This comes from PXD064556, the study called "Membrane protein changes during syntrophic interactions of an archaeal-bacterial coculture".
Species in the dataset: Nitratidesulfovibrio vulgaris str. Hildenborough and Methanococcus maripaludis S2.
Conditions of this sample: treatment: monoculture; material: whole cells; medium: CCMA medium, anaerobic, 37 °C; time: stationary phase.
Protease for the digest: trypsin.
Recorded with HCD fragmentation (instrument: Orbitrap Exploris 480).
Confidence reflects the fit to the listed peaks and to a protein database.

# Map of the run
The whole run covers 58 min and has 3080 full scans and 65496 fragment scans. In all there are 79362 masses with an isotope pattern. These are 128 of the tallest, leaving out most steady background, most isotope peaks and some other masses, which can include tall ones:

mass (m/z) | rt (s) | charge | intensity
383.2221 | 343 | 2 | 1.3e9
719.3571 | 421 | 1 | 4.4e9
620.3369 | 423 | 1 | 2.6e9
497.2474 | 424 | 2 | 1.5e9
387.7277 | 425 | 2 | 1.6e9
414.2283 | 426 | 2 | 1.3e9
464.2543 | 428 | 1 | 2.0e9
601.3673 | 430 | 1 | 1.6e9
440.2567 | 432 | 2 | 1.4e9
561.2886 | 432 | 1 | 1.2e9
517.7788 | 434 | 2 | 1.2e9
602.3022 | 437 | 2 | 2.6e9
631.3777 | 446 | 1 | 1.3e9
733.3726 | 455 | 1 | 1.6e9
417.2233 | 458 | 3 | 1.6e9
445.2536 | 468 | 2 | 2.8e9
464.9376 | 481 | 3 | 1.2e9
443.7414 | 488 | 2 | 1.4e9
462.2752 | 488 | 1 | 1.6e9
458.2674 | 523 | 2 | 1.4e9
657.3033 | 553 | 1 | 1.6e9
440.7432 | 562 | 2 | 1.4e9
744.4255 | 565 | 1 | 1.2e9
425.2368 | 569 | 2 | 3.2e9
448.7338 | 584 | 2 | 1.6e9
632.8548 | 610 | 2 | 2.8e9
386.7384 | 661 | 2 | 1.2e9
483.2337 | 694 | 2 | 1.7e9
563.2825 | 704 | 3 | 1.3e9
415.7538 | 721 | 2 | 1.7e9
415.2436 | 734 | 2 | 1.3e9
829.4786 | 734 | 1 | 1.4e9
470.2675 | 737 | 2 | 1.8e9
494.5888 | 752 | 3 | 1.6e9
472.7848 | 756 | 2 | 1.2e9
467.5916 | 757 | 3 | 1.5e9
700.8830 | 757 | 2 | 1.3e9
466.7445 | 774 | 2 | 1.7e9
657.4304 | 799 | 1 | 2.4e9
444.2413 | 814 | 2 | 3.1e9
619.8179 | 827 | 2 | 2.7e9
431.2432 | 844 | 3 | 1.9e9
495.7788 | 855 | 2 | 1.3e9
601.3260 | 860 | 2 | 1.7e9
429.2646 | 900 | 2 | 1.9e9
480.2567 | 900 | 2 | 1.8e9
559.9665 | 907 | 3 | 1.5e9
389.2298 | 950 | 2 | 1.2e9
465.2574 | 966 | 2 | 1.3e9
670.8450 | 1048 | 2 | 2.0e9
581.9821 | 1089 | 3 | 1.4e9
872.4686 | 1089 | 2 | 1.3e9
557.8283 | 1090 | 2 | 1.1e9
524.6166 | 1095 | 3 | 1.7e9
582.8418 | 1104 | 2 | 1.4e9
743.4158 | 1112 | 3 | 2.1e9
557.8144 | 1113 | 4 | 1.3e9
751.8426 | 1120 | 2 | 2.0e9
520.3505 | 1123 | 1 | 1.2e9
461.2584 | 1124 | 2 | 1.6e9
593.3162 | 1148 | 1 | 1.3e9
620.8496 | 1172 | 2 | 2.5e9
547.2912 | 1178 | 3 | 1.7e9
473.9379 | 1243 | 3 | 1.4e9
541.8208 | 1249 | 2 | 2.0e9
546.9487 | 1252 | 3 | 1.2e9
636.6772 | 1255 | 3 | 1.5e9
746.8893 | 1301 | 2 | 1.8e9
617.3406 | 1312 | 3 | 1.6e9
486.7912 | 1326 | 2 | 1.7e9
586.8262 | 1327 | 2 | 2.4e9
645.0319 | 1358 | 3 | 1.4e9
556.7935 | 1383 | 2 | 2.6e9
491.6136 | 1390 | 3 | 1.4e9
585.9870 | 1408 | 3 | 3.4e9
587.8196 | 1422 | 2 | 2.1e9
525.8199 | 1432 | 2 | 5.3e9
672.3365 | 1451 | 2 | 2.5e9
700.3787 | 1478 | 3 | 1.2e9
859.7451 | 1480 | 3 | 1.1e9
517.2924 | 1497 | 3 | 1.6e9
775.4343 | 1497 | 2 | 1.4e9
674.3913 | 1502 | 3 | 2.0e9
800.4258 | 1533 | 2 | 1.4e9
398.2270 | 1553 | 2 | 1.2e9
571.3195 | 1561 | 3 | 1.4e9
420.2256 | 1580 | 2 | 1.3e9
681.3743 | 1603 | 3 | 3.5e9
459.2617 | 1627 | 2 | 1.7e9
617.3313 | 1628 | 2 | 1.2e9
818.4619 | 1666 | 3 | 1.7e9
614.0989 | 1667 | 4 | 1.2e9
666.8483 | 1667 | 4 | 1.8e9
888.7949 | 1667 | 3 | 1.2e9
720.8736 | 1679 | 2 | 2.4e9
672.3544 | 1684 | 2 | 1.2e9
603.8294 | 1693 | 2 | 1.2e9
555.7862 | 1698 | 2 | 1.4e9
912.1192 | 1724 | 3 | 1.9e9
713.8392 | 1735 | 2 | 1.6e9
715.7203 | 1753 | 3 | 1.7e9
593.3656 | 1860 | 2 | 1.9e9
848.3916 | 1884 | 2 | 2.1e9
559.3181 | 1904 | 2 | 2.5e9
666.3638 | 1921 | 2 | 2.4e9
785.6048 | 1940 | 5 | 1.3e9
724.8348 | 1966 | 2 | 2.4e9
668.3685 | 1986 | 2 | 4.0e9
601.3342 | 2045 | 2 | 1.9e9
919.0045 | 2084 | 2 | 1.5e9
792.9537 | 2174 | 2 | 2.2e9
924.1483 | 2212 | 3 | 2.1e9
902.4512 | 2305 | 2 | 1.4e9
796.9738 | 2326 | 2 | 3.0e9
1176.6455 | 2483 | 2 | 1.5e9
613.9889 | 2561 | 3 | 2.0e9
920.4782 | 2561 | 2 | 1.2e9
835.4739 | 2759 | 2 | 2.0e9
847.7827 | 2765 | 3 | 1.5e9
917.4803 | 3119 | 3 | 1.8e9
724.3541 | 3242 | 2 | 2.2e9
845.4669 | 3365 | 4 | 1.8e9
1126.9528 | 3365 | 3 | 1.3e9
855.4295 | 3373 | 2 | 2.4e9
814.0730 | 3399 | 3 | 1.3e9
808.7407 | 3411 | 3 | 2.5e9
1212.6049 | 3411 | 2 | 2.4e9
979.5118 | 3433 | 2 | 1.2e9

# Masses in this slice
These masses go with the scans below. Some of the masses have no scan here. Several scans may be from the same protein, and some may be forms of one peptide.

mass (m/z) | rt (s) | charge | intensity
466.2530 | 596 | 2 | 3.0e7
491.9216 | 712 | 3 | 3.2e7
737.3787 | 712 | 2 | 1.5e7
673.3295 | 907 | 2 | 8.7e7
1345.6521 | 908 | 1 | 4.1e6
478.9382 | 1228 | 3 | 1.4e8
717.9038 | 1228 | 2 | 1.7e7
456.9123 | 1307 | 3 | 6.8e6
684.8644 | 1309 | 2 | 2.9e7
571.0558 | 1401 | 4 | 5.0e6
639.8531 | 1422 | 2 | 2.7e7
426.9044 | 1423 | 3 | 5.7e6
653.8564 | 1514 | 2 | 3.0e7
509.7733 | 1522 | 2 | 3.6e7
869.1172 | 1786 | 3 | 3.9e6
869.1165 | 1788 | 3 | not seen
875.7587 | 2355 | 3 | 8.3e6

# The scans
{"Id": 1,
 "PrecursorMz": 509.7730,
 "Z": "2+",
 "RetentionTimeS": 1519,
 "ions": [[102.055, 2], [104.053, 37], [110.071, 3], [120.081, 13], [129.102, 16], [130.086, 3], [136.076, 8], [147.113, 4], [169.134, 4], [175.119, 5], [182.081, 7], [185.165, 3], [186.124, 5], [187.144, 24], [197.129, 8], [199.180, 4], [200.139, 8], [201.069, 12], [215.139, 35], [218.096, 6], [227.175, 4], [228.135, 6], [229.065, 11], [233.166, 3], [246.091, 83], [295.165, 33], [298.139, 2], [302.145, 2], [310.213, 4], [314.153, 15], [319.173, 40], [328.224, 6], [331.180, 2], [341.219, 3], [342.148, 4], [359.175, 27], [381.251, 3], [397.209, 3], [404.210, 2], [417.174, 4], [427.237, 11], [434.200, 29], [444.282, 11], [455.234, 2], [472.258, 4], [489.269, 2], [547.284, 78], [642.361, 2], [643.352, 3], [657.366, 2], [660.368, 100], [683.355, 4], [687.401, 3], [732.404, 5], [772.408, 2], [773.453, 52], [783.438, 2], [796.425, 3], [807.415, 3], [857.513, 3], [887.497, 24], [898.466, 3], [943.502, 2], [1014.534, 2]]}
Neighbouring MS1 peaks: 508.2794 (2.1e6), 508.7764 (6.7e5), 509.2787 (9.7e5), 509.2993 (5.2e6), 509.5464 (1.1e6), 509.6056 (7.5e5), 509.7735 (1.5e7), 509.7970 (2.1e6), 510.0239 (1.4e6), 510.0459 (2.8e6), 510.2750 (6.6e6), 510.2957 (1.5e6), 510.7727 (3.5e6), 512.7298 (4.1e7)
Rank 1: MNILIDGSR 99%
Peak labels:
175.119,y1
319.173,y3
434.200,y4
547.284,y5
660.368,y6
773.453,y7
887.497,y8
246.091,b2
359.175,b3
472.258,b4
302.145,y3-NH3
417.174,y4-NH3
642.361,y6-H2O
229.065,b2-NH3
342.148,b3-NH3
455.234,b4-NH3
218.096,a2
331.180,a3
199.180,internal-IL-CO
200.139,internal-NI-CO
227.175,internal-IL
228.135,internal-NI
341.219,internal-NIL
104.053,M immonium

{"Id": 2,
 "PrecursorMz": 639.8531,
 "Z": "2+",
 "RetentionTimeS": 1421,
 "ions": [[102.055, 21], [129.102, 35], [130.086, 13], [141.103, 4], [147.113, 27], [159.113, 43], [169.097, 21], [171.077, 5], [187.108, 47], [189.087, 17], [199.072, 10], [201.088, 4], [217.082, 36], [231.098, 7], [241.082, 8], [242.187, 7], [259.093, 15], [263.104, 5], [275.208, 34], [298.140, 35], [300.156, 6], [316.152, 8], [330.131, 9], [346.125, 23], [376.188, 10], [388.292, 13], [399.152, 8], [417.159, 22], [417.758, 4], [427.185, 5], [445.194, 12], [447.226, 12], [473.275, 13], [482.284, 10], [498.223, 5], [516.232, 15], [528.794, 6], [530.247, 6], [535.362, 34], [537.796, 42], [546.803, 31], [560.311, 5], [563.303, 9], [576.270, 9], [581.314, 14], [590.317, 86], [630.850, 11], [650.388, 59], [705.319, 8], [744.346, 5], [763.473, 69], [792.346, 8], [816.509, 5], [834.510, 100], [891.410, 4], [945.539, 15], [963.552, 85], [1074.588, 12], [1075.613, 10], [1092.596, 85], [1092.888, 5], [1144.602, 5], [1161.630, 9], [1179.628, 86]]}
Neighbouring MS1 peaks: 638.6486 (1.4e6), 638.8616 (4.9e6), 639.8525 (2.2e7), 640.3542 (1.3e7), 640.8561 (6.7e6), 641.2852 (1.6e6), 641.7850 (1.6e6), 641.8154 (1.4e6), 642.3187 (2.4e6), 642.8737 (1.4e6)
Rank 1: VSEEAIDFIKK 99%
Peak labels:
147.113,y1
275.208,y2
388.292,y3
535.362,y4
650.388,y5
763.473,y6
834.510,y7
417.758,y7^2+
963.552,y8
482.284,y8^2+
1092.596,y9
546.803,y9^2+
1179.628,y10
590.317,y10^2+
187.108,b2
316.152,b3
445.194,b4
516.232,b5
744.346,b7
891.410,b8
129.102,y1-H2O
130.086,y1-NH3
945.539,y8-H2O
473.275,y8-H2O^2+
1074.588,y9-H2O
537.796,y9-H2O^2+
581.314,y10-H2O^2+
169.097,b2-H2O
298.140,b3-H2O
427.185,b4-H2O
498.223,b5-H2O
159.113,a2
630.850,precursor-H2O^2+
189.087,internal-SE-CO
199.072,internal-SE-H2O
201.088,internal-EA
217.082,internal-SE
231.098,internal-EE-CO
241.082,internal-EE-H2O
242.187,internal-IK
259.093,internal-EE
263.104,internal-DF
300.156,internal-AID
330.131,internal-EEA
346.125,internal-SEE
376.188,internal-IDF
447.226,internal-AIDF
102.055,E immonium

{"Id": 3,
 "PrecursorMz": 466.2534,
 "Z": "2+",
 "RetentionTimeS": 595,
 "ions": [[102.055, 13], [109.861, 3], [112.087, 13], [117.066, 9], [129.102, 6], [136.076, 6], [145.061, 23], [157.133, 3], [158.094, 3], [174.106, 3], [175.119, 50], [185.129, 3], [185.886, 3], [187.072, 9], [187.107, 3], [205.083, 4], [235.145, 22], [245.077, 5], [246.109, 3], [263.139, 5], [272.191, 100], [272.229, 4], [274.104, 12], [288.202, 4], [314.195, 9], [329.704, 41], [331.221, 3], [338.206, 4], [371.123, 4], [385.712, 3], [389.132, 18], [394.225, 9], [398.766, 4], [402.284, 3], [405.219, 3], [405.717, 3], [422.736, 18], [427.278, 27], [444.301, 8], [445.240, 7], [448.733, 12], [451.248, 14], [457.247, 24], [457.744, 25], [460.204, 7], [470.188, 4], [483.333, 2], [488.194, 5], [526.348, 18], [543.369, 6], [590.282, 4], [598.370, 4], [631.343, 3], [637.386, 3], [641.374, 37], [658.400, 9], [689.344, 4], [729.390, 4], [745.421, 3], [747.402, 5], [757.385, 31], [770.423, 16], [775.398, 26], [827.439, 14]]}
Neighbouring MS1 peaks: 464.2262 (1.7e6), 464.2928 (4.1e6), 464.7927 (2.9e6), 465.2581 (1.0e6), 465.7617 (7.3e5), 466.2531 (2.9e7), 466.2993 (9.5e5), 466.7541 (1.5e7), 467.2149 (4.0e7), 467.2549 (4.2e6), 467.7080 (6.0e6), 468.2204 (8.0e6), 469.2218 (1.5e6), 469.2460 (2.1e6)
Rank 1: SGEDVLRR 99%
Peak labels:
175.119,y1
331.221,y2
444.301,y3
543.369,y4
272.191,y4^2+
658.400,y5
329.704,y5^2+
394.225,y6^2+
422.736,y7^2+
145.061,b2
274.104,b3
389.132,b4
488.194,b5
757.385,b7
158.094,y1-NH3
314.195,y2-NH3
427.278,y3-NH3
526.348,y4-NH3
641.374,y5-NH3
770.423,y6-NH3
385.712,y6-NH3^2+
827.439,y7-NH3
371.123,b4-H2O
470.188,b5-H2O
117.066,a2
246.109,a3
460.204,a5
729.390,a7
457.247,precursor-H2O^2+
187.072,internal-GE
245.077,internal-ED
102.055,E immonium
112.087,R-NH3 immonium

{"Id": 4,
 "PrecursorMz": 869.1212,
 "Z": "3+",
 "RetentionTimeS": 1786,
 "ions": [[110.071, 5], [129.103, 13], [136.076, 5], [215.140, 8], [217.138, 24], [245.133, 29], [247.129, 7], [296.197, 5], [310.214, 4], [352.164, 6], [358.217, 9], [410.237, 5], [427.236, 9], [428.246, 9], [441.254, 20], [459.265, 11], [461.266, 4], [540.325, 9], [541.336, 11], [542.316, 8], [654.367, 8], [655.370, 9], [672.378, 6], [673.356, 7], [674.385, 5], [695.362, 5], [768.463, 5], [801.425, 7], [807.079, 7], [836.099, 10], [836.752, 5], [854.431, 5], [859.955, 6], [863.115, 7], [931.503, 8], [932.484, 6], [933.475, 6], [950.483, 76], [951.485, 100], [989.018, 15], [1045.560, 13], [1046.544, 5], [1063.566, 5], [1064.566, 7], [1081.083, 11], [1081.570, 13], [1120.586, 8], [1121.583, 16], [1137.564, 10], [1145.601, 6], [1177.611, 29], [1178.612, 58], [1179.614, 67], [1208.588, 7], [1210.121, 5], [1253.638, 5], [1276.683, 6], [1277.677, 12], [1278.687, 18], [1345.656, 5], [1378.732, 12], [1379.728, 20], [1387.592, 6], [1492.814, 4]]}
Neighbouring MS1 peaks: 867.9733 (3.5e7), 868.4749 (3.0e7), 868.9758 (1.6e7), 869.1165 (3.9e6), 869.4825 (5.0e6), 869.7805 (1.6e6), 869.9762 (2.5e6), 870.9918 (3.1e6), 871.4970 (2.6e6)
Relative to scan 2, this peptide measures about 1326.65 Da heavier. Moved by the same mass, divided by the ion's charge: scan 2's y7^2+ to 1081.083 (y20^2+ here), y8^2+ to 1145.601 (y21^2+ here), y9^2+ to 1210.121 (y22^2+ here), y10^2+ to 1253.638 (y23^2+ here).
Rank 1: VSEEAIDFIKKHAGGTGSFVRVEE 90%
Peak labels:
1137.564,y11
1208.588,y12
1345.656,y13
801.425,y15^2+
931.503,y17^2+
989.018,y18^2+
1045.560,y19^2+
1081.083,y20^2+
1145.601,y21^2+
1210.121,y22^2+
807.079,y22^3+
1253.638,y23^2+
836.099,y23^3+
1379.728,b12-H2O
863.115,precursor-H2O^3+
110.071,H immonium
Likely interfering peptide: MIITVGGLPGTGTTTTSK, 2+, precursor 867.97. Ions: b2 245.133, b3 358.217, b4 459.265, b7 672.378, y7 695.362, y10 950.483, y11 1063.566, y12 1120.586, y13 1177.611, y14 1276.683

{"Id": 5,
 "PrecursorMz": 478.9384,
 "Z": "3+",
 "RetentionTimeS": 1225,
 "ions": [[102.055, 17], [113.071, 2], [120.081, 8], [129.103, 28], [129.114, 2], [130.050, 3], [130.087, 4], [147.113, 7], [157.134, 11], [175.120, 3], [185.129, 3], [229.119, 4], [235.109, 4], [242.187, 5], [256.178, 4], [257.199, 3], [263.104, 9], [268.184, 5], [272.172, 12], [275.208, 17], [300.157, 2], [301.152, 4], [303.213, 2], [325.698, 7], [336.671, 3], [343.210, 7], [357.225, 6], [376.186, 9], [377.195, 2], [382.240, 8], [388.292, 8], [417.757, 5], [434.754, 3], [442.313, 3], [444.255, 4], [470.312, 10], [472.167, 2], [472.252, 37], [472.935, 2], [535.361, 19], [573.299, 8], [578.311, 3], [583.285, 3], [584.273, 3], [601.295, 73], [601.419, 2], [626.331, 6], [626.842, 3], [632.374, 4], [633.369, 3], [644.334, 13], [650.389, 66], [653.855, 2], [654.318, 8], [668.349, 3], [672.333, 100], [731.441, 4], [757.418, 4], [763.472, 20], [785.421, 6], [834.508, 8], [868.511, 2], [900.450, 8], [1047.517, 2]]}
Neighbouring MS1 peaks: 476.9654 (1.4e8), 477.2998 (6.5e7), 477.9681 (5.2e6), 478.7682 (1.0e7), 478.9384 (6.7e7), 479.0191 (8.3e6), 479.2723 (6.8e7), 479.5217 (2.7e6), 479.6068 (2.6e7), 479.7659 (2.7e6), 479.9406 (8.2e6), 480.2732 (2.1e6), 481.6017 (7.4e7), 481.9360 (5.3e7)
Relative to scan 2, the neutral mass is about 156.10 Da heavier. The peaks in common include that scan's y1, y2, y3, y4, y5, y6, y7 and y7^2+. Moved by the same mass: that scan's b2 to 343.210 (b3 here), b3 to 472.252 (b4 here), b4 to 601.295 (b5 here), b5 to 672.333 (b6 here), b7 to 900.450 (b8 here).
Rank 1: RVSEEAIDFIKK 99%
Peak labels:
147.113,y1
275.208,y2
388.292,y3
535.361,y4
268.184,y4^2+
650.389,y5
325.698,y5^2+
763.472,y6
382.240,y6^2+
834.508,y7
417.757,y7^2+
256.178,b2
343.210,b3
472.252,b4
601.295,b5
301.152,b5^2+
672.333,b6
336.671,b6^2+
785.421,b7
900.450,b8
1047.517,b9
129.103,y1-H2O
130.087,y1-NH3
257.199,y2-H2O
632.374,y5-H2O
120.081,b2-NH3^2+
583.285,b5-H2O
584.273,b5-NH3
654.318,b6-H2O
129.114,a1
444.255,a4
573.299,a5
644.334,a6
757.418,a7
472.935,precursor-H2O^3+
157.134,internal-AI-CO
185.129,internal-AI
229.119,internal-ID
235.109,internal-DF-CO
242.187,internal-IK
263.104,internal-DF
300.157,internal-AID
376.186,internal-IDF
102.055,E immonium

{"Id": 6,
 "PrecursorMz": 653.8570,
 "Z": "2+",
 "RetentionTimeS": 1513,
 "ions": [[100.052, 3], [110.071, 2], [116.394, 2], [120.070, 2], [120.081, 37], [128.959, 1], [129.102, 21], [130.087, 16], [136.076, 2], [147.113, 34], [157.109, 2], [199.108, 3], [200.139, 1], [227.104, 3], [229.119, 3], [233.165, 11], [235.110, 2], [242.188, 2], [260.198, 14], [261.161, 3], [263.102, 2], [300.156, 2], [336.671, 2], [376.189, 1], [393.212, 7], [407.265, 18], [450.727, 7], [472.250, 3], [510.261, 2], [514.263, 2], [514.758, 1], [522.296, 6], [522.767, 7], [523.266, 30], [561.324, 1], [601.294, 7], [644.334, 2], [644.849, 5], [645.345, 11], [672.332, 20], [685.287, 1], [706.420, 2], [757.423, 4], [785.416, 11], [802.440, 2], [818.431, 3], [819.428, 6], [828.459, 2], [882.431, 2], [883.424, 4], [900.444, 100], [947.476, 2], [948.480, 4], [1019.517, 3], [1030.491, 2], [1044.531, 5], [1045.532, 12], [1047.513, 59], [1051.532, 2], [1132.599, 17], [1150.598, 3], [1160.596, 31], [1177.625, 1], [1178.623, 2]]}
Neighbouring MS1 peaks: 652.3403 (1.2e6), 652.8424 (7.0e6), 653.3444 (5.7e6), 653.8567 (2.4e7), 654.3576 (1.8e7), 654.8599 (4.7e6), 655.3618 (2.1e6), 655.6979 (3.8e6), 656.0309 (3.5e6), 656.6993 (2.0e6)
Against scan 5, this peptide measures about 128.09 Da lighter. The peaks in common include scan 5's b4, b5, b6, b6^2+, b7, b8, b9 and y1. Moved by the same mass: that scan's y3 to 260.198 (y2 here), y4 to 407.265 (y3 here), y5 to 522.296 (y4 here), y7 to 706.420 (y6 here).
Rank 1: RVSEEAIDFIK 99%
Peak labels:
147.113,y1
260.198,y2
407.265,y3
522.296,y4
706.420,y6
1051.532,y9
1150.598,y10
472.250,b4
601.294,b5
672.332,b6
336.671,b6^2+
785.416,b7
393.212,b7^2+
900.444,b8
450.727,b8^2+
1047.513,b9
1160.596,b10
129.102,y1-H2O
130.087,y1-NH3
242.188,y2-H2O
818.431,y7-NH3
947.476,y8-NH3
1132.599,y10-H2O
882.431,b8-H2O
883.424,b8-NH3
1030.491,b9-NH3
644.334,a6
757.423,a7
1019.517,a9
644.849,precursor-H2O^2+
645.345,precursor-NH3^2+
229.119,internal-ID
233.165,internal-FI-CO
235.110,internal-DF-CO
261.161,internal-FI
263.102,internal-DF
300.156,internal-AID
376.189,internal-IDF
120.081,F immonium

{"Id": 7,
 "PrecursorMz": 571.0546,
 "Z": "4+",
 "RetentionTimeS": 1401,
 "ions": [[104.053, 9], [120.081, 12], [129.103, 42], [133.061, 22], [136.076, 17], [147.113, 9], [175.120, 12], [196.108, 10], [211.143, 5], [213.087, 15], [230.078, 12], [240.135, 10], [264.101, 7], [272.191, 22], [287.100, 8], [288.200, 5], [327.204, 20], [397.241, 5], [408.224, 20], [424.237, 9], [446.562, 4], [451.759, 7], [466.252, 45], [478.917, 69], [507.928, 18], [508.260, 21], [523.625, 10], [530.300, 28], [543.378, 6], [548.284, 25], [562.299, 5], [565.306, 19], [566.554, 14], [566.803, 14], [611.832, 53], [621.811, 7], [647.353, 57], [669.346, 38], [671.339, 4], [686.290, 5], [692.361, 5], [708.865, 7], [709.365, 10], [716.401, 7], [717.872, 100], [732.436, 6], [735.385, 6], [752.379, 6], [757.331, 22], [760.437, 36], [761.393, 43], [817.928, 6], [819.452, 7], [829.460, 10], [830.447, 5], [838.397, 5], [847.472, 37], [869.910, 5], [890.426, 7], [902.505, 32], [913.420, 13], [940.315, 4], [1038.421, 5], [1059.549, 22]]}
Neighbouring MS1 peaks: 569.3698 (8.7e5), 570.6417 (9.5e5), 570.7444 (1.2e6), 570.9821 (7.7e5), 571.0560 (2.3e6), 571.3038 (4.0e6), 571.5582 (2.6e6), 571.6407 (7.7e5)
Relative to scan 3, the neutral mass is about 1349.70 Da heavier. The peaks in common include that scan's y1, y4 and y4^2+.
Rank 1: YRVEVLSPDYKSGEDVLRR 99%
Peak labels:
175.120,y1
543.378,y4
272.191,y4^2+
466.252,y8^2+
530.300,y9^2+
611.832,y10^2+
408.224,y10^3+
669.346,y11^2+
446.562,y11^3+
717.872,y12^2+
478.917,y12^3+
761.393,y13^2+
507.928,y13^3+
817.928,y14^2+
548.284,b4
647.353,b5
760.437,b6
847.472,b7
424.237,b7^2+
1059.549,b9
708.865,y12-H2O^2+
709.365,y12-NH3^2+
752.379,y13-H2O^2+
829.460,b7-H2O
830.447,b7-NH3
566.554,precursor-H2O^4+
566.803,precursor-NH3^4+
213.087,internal-PD
136.076,Y immonium
508.260,y13^3+ 13C

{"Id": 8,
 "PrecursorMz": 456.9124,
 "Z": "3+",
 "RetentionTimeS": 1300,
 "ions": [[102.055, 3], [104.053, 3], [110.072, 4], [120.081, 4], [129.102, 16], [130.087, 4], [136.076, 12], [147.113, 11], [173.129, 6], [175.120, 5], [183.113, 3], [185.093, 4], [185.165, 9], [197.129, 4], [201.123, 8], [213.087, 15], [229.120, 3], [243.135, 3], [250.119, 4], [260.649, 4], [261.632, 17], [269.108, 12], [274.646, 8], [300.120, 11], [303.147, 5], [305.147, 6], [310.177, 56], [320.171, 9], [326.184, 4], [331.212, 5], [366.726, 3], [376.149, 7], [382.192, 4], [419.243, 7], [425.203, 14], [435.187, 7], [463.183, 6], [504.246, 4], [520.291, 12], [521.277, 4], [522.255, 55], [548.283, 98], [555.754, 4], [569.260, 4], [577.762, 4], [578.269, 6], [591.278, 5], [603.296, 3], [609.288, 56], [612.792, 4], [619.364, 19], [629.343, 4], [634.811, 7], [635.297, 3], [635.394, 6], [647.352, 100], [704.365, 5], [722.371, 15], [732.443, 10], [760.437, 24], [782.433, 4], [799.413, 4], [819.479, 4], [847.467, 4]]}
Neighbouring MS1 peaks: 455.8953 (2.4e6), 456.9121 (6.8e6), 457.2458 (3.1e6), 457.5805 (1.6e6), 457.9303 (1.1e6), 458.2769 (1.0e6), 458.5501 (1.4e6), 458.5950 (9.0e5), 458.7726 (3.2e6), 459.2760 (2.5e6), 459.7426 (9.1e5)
Against scan 7, the neutral mass is about 912.47 Da lighter. The peaks in common include scan 7's b4, b5, b6 and b7. Shifted by that mass, divided by the ion's charge: that scan's y12^2+ to 261.632 (y4^2+ here).
Rank 1: YRVEVLSPDYK 99%
Peak labels:
147.113,y1
310.177,y2
425.203,y3
522.255,y4
261.632,y4^2+
609.288,y5
305.147,y5^2+
722.371,y6
320.171,b2
419.243,b3
548.283,b4
274.646,b4^2+
647.352,b5
760.437,b6
847.467,b7
129.102,y1-H2O
130.087,y1-NH3
504.246,y4-H2O
591.278,y5-H2O
704.365,y6-H2O
303.147,b2-NH3
629.343,b5-H2O
521.277,b9-H2O^2+
603.296,b10-NH3^2+
520.291,a4
732.443,a6
173.129,internal-LS-CO
183.113,internal-LS-H2O
185.093,internal-SP
201.123,internal-LS
213.087,internal-PD
229.120,internal-VE
300.120,internal-SPD
376.149,internal-PDY
463.183,internal-SPDY
102.055,E immonium
136.076,Y immonium

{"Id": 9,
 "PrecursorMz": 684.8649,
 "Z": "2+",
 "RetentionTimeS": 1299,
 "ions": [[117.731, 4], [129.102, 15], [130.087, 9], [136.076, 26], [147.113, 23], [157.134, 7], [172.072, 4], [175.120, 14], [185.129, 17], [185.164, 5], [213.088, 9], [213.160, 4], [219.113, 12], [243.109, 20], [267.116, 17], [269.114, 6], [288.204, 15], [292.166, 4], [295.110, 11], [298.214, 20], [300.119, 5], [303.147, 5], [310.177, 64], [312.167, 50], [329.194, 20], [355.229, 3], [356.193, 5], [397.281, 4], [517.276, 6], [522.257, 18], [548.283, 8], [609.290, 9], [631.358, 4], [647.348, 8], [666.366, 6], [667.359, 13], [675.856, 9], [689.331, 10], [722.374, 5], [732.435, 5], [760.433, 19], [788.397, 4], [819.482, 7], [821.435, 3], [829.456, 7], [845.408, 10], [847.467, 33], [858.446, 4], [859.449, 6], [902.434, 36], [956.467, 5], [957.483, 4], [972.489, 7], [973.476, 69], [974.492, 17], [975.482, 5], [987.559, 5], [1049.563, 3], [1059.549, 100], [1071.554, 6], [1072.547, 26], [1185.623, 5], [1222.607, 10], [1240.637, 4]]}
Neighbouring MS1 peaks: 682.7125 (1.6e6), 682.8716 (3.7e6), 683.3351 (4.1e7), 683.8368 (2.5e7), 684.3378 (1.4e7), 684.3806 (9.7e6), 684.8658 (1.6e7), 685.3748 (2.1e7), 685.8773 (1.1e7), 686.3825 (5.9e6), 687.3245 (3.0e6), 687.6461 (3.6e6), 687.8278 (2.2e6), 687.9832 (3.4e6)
The same neutral mass as scan 8, at another charge and at about the same time. Recurring here: that scan's b5, b6, b7, y1, y2, y4, y5 and y6.
Rank 1: YRVEVLSPDYK 99%
Peak labels:
147.113,y1
310.177,y2
522.257,y4
609.290,y5
722.374,y6
821.435,y7
548.283,b4
647.348,b5
760.433,b6
847.467,b7
1059.549,b9
1222.607,b10
129.102,y1-H2O
130.087,y1-NH3
292.166,y2-H2O
303.147,b2-NH3
829.456,b7-H2O
675.856,precursor-H2O^2+
185.164,internal-VL-CO
213.088,internal-PD
213.160,internal-VL
300.119,internal-SPD
136.076,Y immonium
Likely interfering peptide: AILVAGGVEANEAR, 2+, precursor 685.38. Ions: y1 175.120, b2 185.129, b3 298.214, b4 397.281, y8 845.408, y9 902.434, y10 973.476, y12 1185.623

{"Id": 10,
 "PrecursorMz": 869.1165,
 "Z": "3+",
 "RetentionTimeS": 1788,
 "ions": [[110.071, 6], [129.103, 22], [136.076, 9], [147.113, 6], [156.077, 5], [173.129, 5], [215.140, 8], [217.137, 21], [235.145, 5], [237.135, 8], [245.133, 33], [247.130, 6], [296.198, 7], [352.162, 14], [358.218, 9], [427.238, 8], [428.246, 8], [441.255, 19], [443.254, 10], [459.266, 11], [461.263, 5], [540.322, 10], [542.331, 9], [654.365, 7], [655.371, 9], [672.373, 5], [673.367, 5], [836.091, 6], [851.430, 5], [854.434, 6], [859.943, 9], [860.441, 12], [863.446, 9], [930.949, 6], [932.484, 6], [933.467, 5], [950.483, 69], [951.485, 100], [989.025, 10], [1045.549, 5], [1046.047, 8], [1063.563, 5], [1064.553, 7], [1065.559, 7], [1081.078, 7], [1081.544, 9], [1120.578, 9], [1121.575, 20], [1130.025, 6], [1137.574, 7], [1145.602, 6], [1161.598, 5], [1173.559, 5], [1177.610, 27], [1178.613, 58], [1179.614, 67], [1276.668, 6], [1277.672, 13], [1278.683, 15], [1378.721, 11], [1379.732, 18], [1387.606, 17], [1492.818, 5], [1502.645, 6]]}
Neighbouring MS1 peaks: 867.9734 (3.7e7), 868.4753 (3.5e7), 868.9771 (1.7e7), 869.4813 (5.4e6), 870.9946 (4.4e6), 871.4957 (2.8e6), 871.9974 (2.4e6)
Same precursor as scan 4 and at about the same time. Shared peaks include scan 4's y11, y18^2+, y19^2+, y20^2+, y21^2+ and y23^3+.
Rank 1: VSEEAIDFIKKHAGGTGSFVRVEE 60%
Peak labels:
1137.574,y11
989.025,y18^2+
1045.549,y19^2+
1081.078,y20^2+
1145.602,y21^2+
836.091,y23^3+
1379.732,b12-H2O
863.446,precursor-NH3^3+
110.071,H immonium
1046.047,y19^2+ 13C
Likely interfering peptide: MIITVGGLPGTGTTTTSK, 2+, precursor 867.97. Ions: y1 147.113, b2 245.133, b3 358.218, b4 459.266, y10 950.483, y11 1063.563, y13 1177.610

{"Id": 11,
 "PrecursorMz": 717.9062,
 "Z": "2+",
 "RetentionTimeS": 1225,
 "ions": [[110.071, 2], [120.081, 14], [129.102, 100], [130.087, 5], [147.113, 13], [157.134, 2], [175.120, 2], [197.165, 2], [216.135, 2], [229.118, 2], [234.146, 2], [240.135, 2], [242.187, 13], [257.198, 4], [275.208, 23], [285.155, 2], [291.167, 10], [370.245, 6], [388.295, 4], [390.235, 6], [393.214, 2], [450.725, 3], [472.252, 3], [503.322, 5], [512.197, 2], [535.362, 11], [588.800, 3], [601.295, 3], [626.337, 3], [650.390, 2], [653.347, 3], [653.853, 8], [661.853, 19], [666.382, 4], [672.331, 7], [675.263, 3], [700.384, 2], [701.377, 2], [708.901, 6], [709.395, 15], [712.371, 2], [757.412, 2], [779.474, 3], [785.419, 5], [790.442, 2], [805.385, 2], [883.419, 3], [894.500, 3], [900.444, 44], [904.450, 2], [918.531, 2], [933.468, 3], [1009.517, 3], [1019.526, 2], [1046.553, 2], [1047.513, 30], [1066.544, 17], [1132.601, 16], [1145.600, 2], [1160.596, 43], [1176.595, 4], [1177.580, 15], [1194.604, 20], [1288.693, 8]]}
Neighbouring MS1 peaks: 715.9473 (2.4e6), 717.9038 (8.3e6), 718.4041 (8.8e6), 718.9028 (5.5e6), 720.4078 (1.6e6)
The same neutral mass as scan 5, in a different charge state and at about the same time. Shared peaks include that scan's b7, b8, b9, y1, y2, y3, y4 and y5.
Rank 1: RVSEEAIDFIKK 99%
Peak labels:
147.113,y1
275.208,y2
388.295,y3
535.362,y4
650.390,y5
472.252,b4
601.295,b5
672.331,b6
785.419,b7
393.214,b7^2+
900.444,b8
450.725,b8^2+
1047.513,b9
1160.596,b10
1288.693,b11
129.102,y1-H2O
130.087,y1-NH3
257.198,y2-H2O
883.419,b8-NH3
1132.601,a10
708.901,precursor-H2O^2+
709.395,precursor-NH3^2+
229.118,internal-ID
120.081,F immonium
Likely interfering peptide: IKQGDDLYLVGSK, 2+, precursor 718.40. Ions: y2 234.146, b2 242.187, y3 291.167, b3 370.245, y4 390.235, y5 503.322, y6 666.382, y7 779.474, y8 894.500, b8 933.468, y9 1009.517, b9 1046.553, y10 1066.544, y11 1194.604

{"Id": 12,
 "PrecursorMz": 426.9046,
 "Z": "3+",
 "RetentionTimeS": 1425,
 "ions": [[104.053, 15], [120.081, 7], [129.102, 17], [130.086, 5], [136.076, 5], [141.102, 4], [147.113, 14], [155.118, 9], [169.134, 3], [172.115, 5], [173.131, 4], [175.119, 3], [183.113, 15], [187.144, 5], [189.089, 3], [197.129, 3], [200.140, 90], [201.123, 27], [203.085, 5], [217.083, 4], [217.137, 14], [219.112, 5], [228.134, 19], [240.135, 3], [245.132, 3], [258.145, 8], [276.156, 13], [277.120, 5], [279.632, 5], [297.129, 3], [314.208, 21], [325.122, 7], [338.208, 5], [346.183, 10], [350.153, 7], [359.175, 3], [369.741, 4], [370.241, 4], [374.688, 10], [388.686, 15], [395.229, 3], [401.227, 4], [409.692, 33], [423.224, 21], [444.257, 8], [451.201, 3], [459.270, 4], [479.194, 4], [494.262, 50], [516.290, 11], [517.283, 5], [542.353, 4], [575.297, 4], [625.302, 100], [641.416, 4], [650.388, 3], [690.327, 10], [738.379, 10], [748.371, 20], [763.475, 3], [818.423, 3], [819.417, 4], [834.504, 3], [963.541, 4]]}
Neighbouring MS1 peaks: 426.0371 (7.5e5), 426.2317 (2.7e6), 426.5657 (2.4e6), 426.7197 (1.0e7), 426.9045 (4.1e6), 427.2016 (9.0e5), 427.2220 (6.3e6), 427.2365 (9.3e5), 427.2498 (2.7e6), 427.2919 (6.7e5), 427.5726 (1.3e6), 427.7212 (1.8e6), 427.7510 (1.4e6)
The same neutral mass as scan 2, at another charge and at about the same time. Shared peaks include scan 2's y1, y5, y6, y7 and y8.
Rank 1: VSEEAIDFIKK 90%
Peak labels:
147.113,y1
650.388,y5
763.475,y6
834.504,y7
963.541,y8
129.102,y1-H2O
130.086,y1-NH3
120.081,F immonium
Likely interfering peptide: MITLKDMPTAR, 3+, precursor 426.23. Ions: y1 175.119, b2 245.132, y4 444.257, y5 575.297, y6 690.327, y7 818.423

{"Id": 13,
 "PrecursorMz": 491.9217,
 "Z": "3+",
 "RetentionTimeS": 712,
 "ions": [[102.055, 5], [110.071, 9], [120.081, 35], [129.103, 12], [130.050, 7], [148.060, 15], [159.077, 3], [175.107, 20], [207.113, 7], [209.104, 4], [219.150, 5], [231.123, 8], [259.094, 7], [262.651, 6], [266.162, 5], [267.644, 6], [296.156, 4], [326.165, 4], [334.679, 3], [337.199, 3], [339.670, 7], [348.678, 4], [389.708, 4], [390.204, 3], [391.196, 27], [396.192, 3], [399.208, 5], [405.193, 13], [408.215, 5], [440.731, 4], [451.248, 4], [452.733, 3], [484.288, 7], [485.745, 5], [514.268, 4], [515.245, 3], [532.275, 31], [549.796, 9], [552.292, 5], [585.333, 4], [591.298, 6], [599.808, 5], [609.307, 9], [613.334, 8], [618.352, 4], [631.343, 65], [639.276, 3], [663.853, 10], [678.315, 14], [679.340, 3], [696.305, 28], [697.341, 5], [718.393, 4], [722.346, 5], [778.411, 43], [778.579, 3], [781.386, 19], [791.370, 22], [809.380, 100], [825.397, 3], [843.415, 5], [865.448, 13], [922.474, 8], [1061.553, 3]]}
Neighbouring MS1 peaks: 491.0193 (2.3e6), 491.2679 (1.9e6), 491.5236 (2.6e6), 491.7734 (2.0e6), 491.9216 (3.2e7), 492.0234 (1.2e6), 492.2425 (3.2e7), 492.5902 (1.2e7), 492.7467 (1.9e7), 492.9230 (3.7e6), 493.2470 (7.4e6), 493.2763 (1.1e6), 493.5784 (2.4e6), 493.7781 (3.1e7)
Rank 1: KHAGGTGSFVRVEE 99%
Peak labels:
148.060,y1
532.275,y4
631.343,y5
778.411,y6
389.708,y6^2+
865.448,y7
922.474,y8
266.162,b2
337.199,b3
451.248,b5
552.292,b6
609.307,b7
348.678,b8^2+
843.415,b9
549.796,b11^2+
663.853,b13^2+
130.050,y1-H2O
259.094,y2-H2O
514.268,y4-H2O
515.245,y4-NH3
613.334,y5-H2O
452.733,y8-H2O^2+
267.644,b6-H2O^2+
591.298,b7-H2O
296.156,b7-H2O^2+
339.670,b8-H2O^2+
825.397,b9-H2O
159.077,internal-GT
209.104,internal-HA
391.196,internal-GSFV
484.288,internal-VRVE
102.055,E immonium
110.071,H immonium
120.081,F immonium

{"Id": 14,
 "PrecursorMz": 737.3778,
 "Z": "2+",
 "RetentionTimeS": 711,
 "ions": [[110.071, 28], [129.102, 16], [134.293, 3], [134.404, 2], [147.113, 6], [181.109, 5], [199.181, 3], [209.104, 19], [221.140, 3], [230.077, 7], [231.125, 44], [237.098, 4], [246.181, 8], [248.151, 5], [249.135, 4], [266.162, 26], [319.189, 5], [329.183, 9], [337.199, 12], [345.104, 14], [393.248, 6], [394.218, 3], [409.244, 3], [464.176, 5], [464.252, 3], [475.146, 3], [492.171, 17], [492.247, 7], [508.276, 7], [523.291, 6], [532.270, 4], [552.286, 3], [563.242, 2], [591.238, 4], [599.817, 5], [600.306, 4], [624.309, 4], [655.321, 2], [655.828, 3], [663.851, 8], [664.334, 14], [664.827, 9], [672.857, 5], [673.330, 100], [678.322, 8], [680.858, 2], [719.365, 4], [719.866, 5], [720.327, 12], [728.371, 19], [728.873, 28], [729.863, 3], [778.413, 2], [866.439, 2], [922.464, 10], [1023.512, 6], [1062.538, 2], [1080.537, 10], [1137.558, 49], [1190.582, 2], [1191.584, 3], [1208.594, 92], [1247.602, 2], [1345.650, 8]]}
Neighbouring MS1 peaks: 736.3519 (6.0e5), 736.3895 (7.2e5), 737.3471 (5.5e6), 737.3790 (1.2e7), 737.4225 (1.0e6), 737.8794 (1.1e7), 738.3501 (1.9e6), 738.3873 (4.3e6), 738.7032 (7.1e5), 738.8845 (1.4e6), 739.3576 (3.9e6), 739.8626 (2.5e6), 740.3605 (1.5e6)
Same neutral mass as scan 13, at another charge and at about the same time. Shared peaks include that scan's b2, b3, b6, b13^2+, y4, y6 and y8.
Rank 1: KHAGGTGSFVRVEE 99%
Peak labels:
532.270,y4
778.413,y6
922.464,y8
1023.512,y9
1080.537,y10
1137.558,y11
1208.594,y12
1345.650,y13
673.330,y13^2+
266.162,b2
337.199,b3
394.218,b4
552.286,b6
663.851,b13^2+
1190.582,y12-H2O
248.151,b2-H2O
249.135,b2-NH3
319.189,b3-H2O
728.371,precursor-H2O^2+
181.109,internal-HA-CO
209.104,internal-HA
110.071,H immonium
728.873,precursor-H2O^2+ 13C
1191.584,y12-H2O 13C

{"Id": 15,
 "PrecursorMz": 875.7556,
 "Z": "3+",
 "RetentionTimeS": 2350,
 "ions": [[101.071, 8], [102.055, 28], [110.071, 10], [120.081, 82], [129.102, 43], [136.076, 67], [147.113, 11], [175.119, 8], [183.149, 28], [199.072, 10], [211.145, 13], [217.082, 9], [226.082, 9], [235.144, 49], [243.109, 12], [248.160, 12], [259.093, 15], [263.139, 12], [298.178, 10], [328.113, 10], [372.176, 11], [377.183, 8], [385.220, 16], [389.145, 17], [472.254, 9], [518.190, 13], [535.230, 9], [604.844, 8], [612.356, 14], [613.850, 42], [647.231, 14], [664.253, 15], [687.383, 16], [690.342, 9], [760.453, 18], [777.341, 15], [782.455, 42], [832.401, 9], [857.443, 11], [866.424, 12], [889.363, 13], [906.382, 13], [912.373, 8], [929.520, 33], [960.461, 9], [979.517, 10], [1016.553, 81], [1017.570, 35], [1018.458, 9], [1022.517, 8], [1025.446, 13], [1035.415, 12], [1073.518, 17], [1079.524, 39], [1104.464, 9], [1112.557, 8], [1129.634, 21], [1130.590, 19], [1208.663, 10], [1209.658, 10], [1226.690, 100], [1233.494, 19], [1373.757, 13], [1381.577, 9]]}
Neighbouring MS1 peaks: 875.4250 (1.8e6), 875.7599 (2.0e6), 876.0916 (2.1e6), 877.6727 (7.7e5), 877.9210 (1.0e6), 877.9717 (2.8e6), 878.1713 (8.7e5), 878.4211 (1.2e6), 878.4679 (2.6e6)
Rank 1: QNYEELEESEFPISFGINLHTK picked at isotope +1 99%
Peak labels:
147.113,y1
248.160,y2
385.220,y3
782.455,y7
929.520,y8
1016.553,y9
1129.634,y10
1226.690,y11
613.850,y11^2+
1373.757,y12
687.383,y12^2+
243.109,b2
664.253,b5
777.341,b6
906.382,b7
129.102,y1-H2O
1209.658,y11-NH3
604.844,y11-H2O^2+
226.082,b2-NH3
389.145,b3-NH3
518.190,b4-NH3
647.231,b5-NH3
889.363,b7-NH3
1233.494,b10-H2O
101.071,a1
183.149,internal-PI-CO
199.072,internal-ES-H2O
211.145,internal-PI
217.082,internal-ES
259.093,internal-EE
298.178,internal-PIS
372.176,internal-EEL
102.055,E immonium
110.071,H immonium
120.081,F immonium
136.076,Y immonium

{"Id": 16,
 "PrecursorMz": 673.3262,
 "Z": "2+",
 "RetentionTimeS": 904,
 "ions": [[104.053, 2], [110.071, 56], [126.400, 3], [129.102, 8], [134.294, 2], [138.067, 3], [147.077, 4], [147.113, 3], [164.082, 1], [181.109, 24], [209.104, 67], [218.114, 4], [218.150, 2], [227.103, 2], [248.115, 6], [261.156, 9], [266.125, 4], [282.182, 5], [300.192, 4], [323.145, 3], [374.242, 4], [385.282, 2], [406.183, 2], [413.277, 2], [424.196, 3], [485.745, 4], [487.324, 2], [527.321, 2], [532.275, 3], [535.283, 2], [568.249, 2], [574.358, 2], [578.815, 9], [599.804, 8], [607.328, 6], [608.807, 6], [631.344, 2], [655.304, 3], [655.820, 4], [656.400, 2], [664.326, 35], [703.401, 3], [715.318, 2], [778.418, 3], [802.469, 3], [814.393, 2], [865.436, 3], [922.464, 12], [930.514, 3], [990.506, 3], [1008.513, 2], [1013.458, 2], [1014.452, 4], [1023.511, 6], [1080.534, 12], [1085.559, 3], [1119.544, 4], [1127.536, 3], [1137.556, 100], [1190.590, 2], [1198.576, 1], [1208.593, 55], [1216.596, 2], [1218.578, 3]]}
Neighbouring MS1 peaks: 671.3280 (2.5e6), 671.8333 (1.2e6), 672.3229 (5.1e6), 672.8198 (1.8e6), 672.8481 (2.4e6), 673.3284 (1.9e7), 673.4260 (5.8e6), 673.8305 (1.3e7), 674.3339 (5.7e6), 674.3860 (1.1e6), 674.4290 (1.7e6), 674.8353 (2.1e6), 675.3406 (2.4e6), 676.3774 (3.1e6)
Against scan 14, the neutral mass is about 128.10 Da lighter. Recurring here: that scan's y4, y6, y8, y9, y10, y11 and y12. Moved by the same mass, divided by the ion's charge: that scan's b13^2+ to 599.804 (b12^2+ here).
Rank 1: HAGGTGSFVRVEE 90%
Peak labels:
532.275,y4
631.344,y5
778.418,y6
865.436,y7
922.464,y8
1023.511,y9
1080.534,y10
1137.556,y11
1208.593,y12
209.104,b2
266.125,b3
323.145,b4
424.196,b5
568.249,b7
715.318,b8
814.393,b9
485.745,b10^2+
535.283,b11^2+
599.804,b12^2+
1119.544,y11-H2O
1190.590,y12-H2O
248.115,b3-H2O
406.183,b5-H2O
181.109,a2
664.326,precursor-H2O^2+
110.071,H immonium
Likely interfering peptide: MGPEQVEEVAKK, 2+, precursor 672.85. Ions: y1 147.113, y5 574.358, y6 703.401, y7 802.469, b11 1198.576

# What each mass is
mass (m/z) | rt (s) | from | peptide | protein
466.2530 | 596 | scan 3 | SGEDVLRR | aIF2 alpha
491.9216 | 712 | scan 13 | KHAGGTGSFVRVEE | aIF2 alpha
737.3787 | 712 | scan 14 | KHAGGTGSFVRVEE | aIF2 alpha
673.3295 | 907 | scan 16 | HAGGTGSFVRVEE | aIF2 alpha
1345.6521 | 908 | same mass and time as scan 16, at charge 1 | HAGGTGSFVRVEE | aIF2 alpha
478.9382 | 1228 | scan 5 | RVSEEAIDFIKK | aIF2 alpha
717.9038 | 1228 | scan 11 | RVSEEAIDFIKK | aIF2 alpha
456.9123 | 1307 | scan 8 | YRVEVLSPDYK | aIF2 alpha
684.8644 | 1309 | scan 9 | YRVEVLSPDYK | aIF2 alpha
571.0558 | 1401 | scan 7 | YRVEVLSPDYKSGEDVLRR | aIF2 alpha
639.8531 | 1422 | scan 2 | VSEEAIDFIKK | aIF2 alpha
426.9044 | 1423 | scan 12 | VSEEAIDFIKK | aIF2 alpha
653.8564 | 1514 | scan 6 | RVSEEAIDFIK | aIF2 alpha
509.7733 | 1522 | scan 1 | MNILIDGSR | Glyceraldehyde-3-phosphate ferredoxin oxidoreductase (Q6LYP3)
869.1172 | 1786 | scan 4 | VSEEAIDFIKKHAGGTGSFVRVEE | aIF2 alpha
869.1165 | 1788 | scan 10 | VSEEAIDFIKKHAGGTGSFVRVEE (uncertain) | aIF2 alpha, if the peptide is right
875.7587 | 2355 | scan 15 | QNYEELEESEFPISFGINLHTK picked at isotope +1 | Glyceraldehyde-3-phosphate ferredoxin oxidoreductase (Q6LYP3)

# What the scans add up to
- Scans 1 and 15: 2 peptides of Glyceraldehyde-3-phosphate ferredoxin oxidoreductase (MMP0945, Q6LYP3). These scans cover residues 1-31 of its 613 residues.
- Scans 2, 3, 4, 5, 6, 7, 8, 9, 11, 12, 13, 14 and 16: 9 peptides of Translation initiation factor 2 subunit alpha (aIF2 alpha, Q6LWK2). These scans cover residues 223-265 of its 265 residues. Scan 10 may belong here too.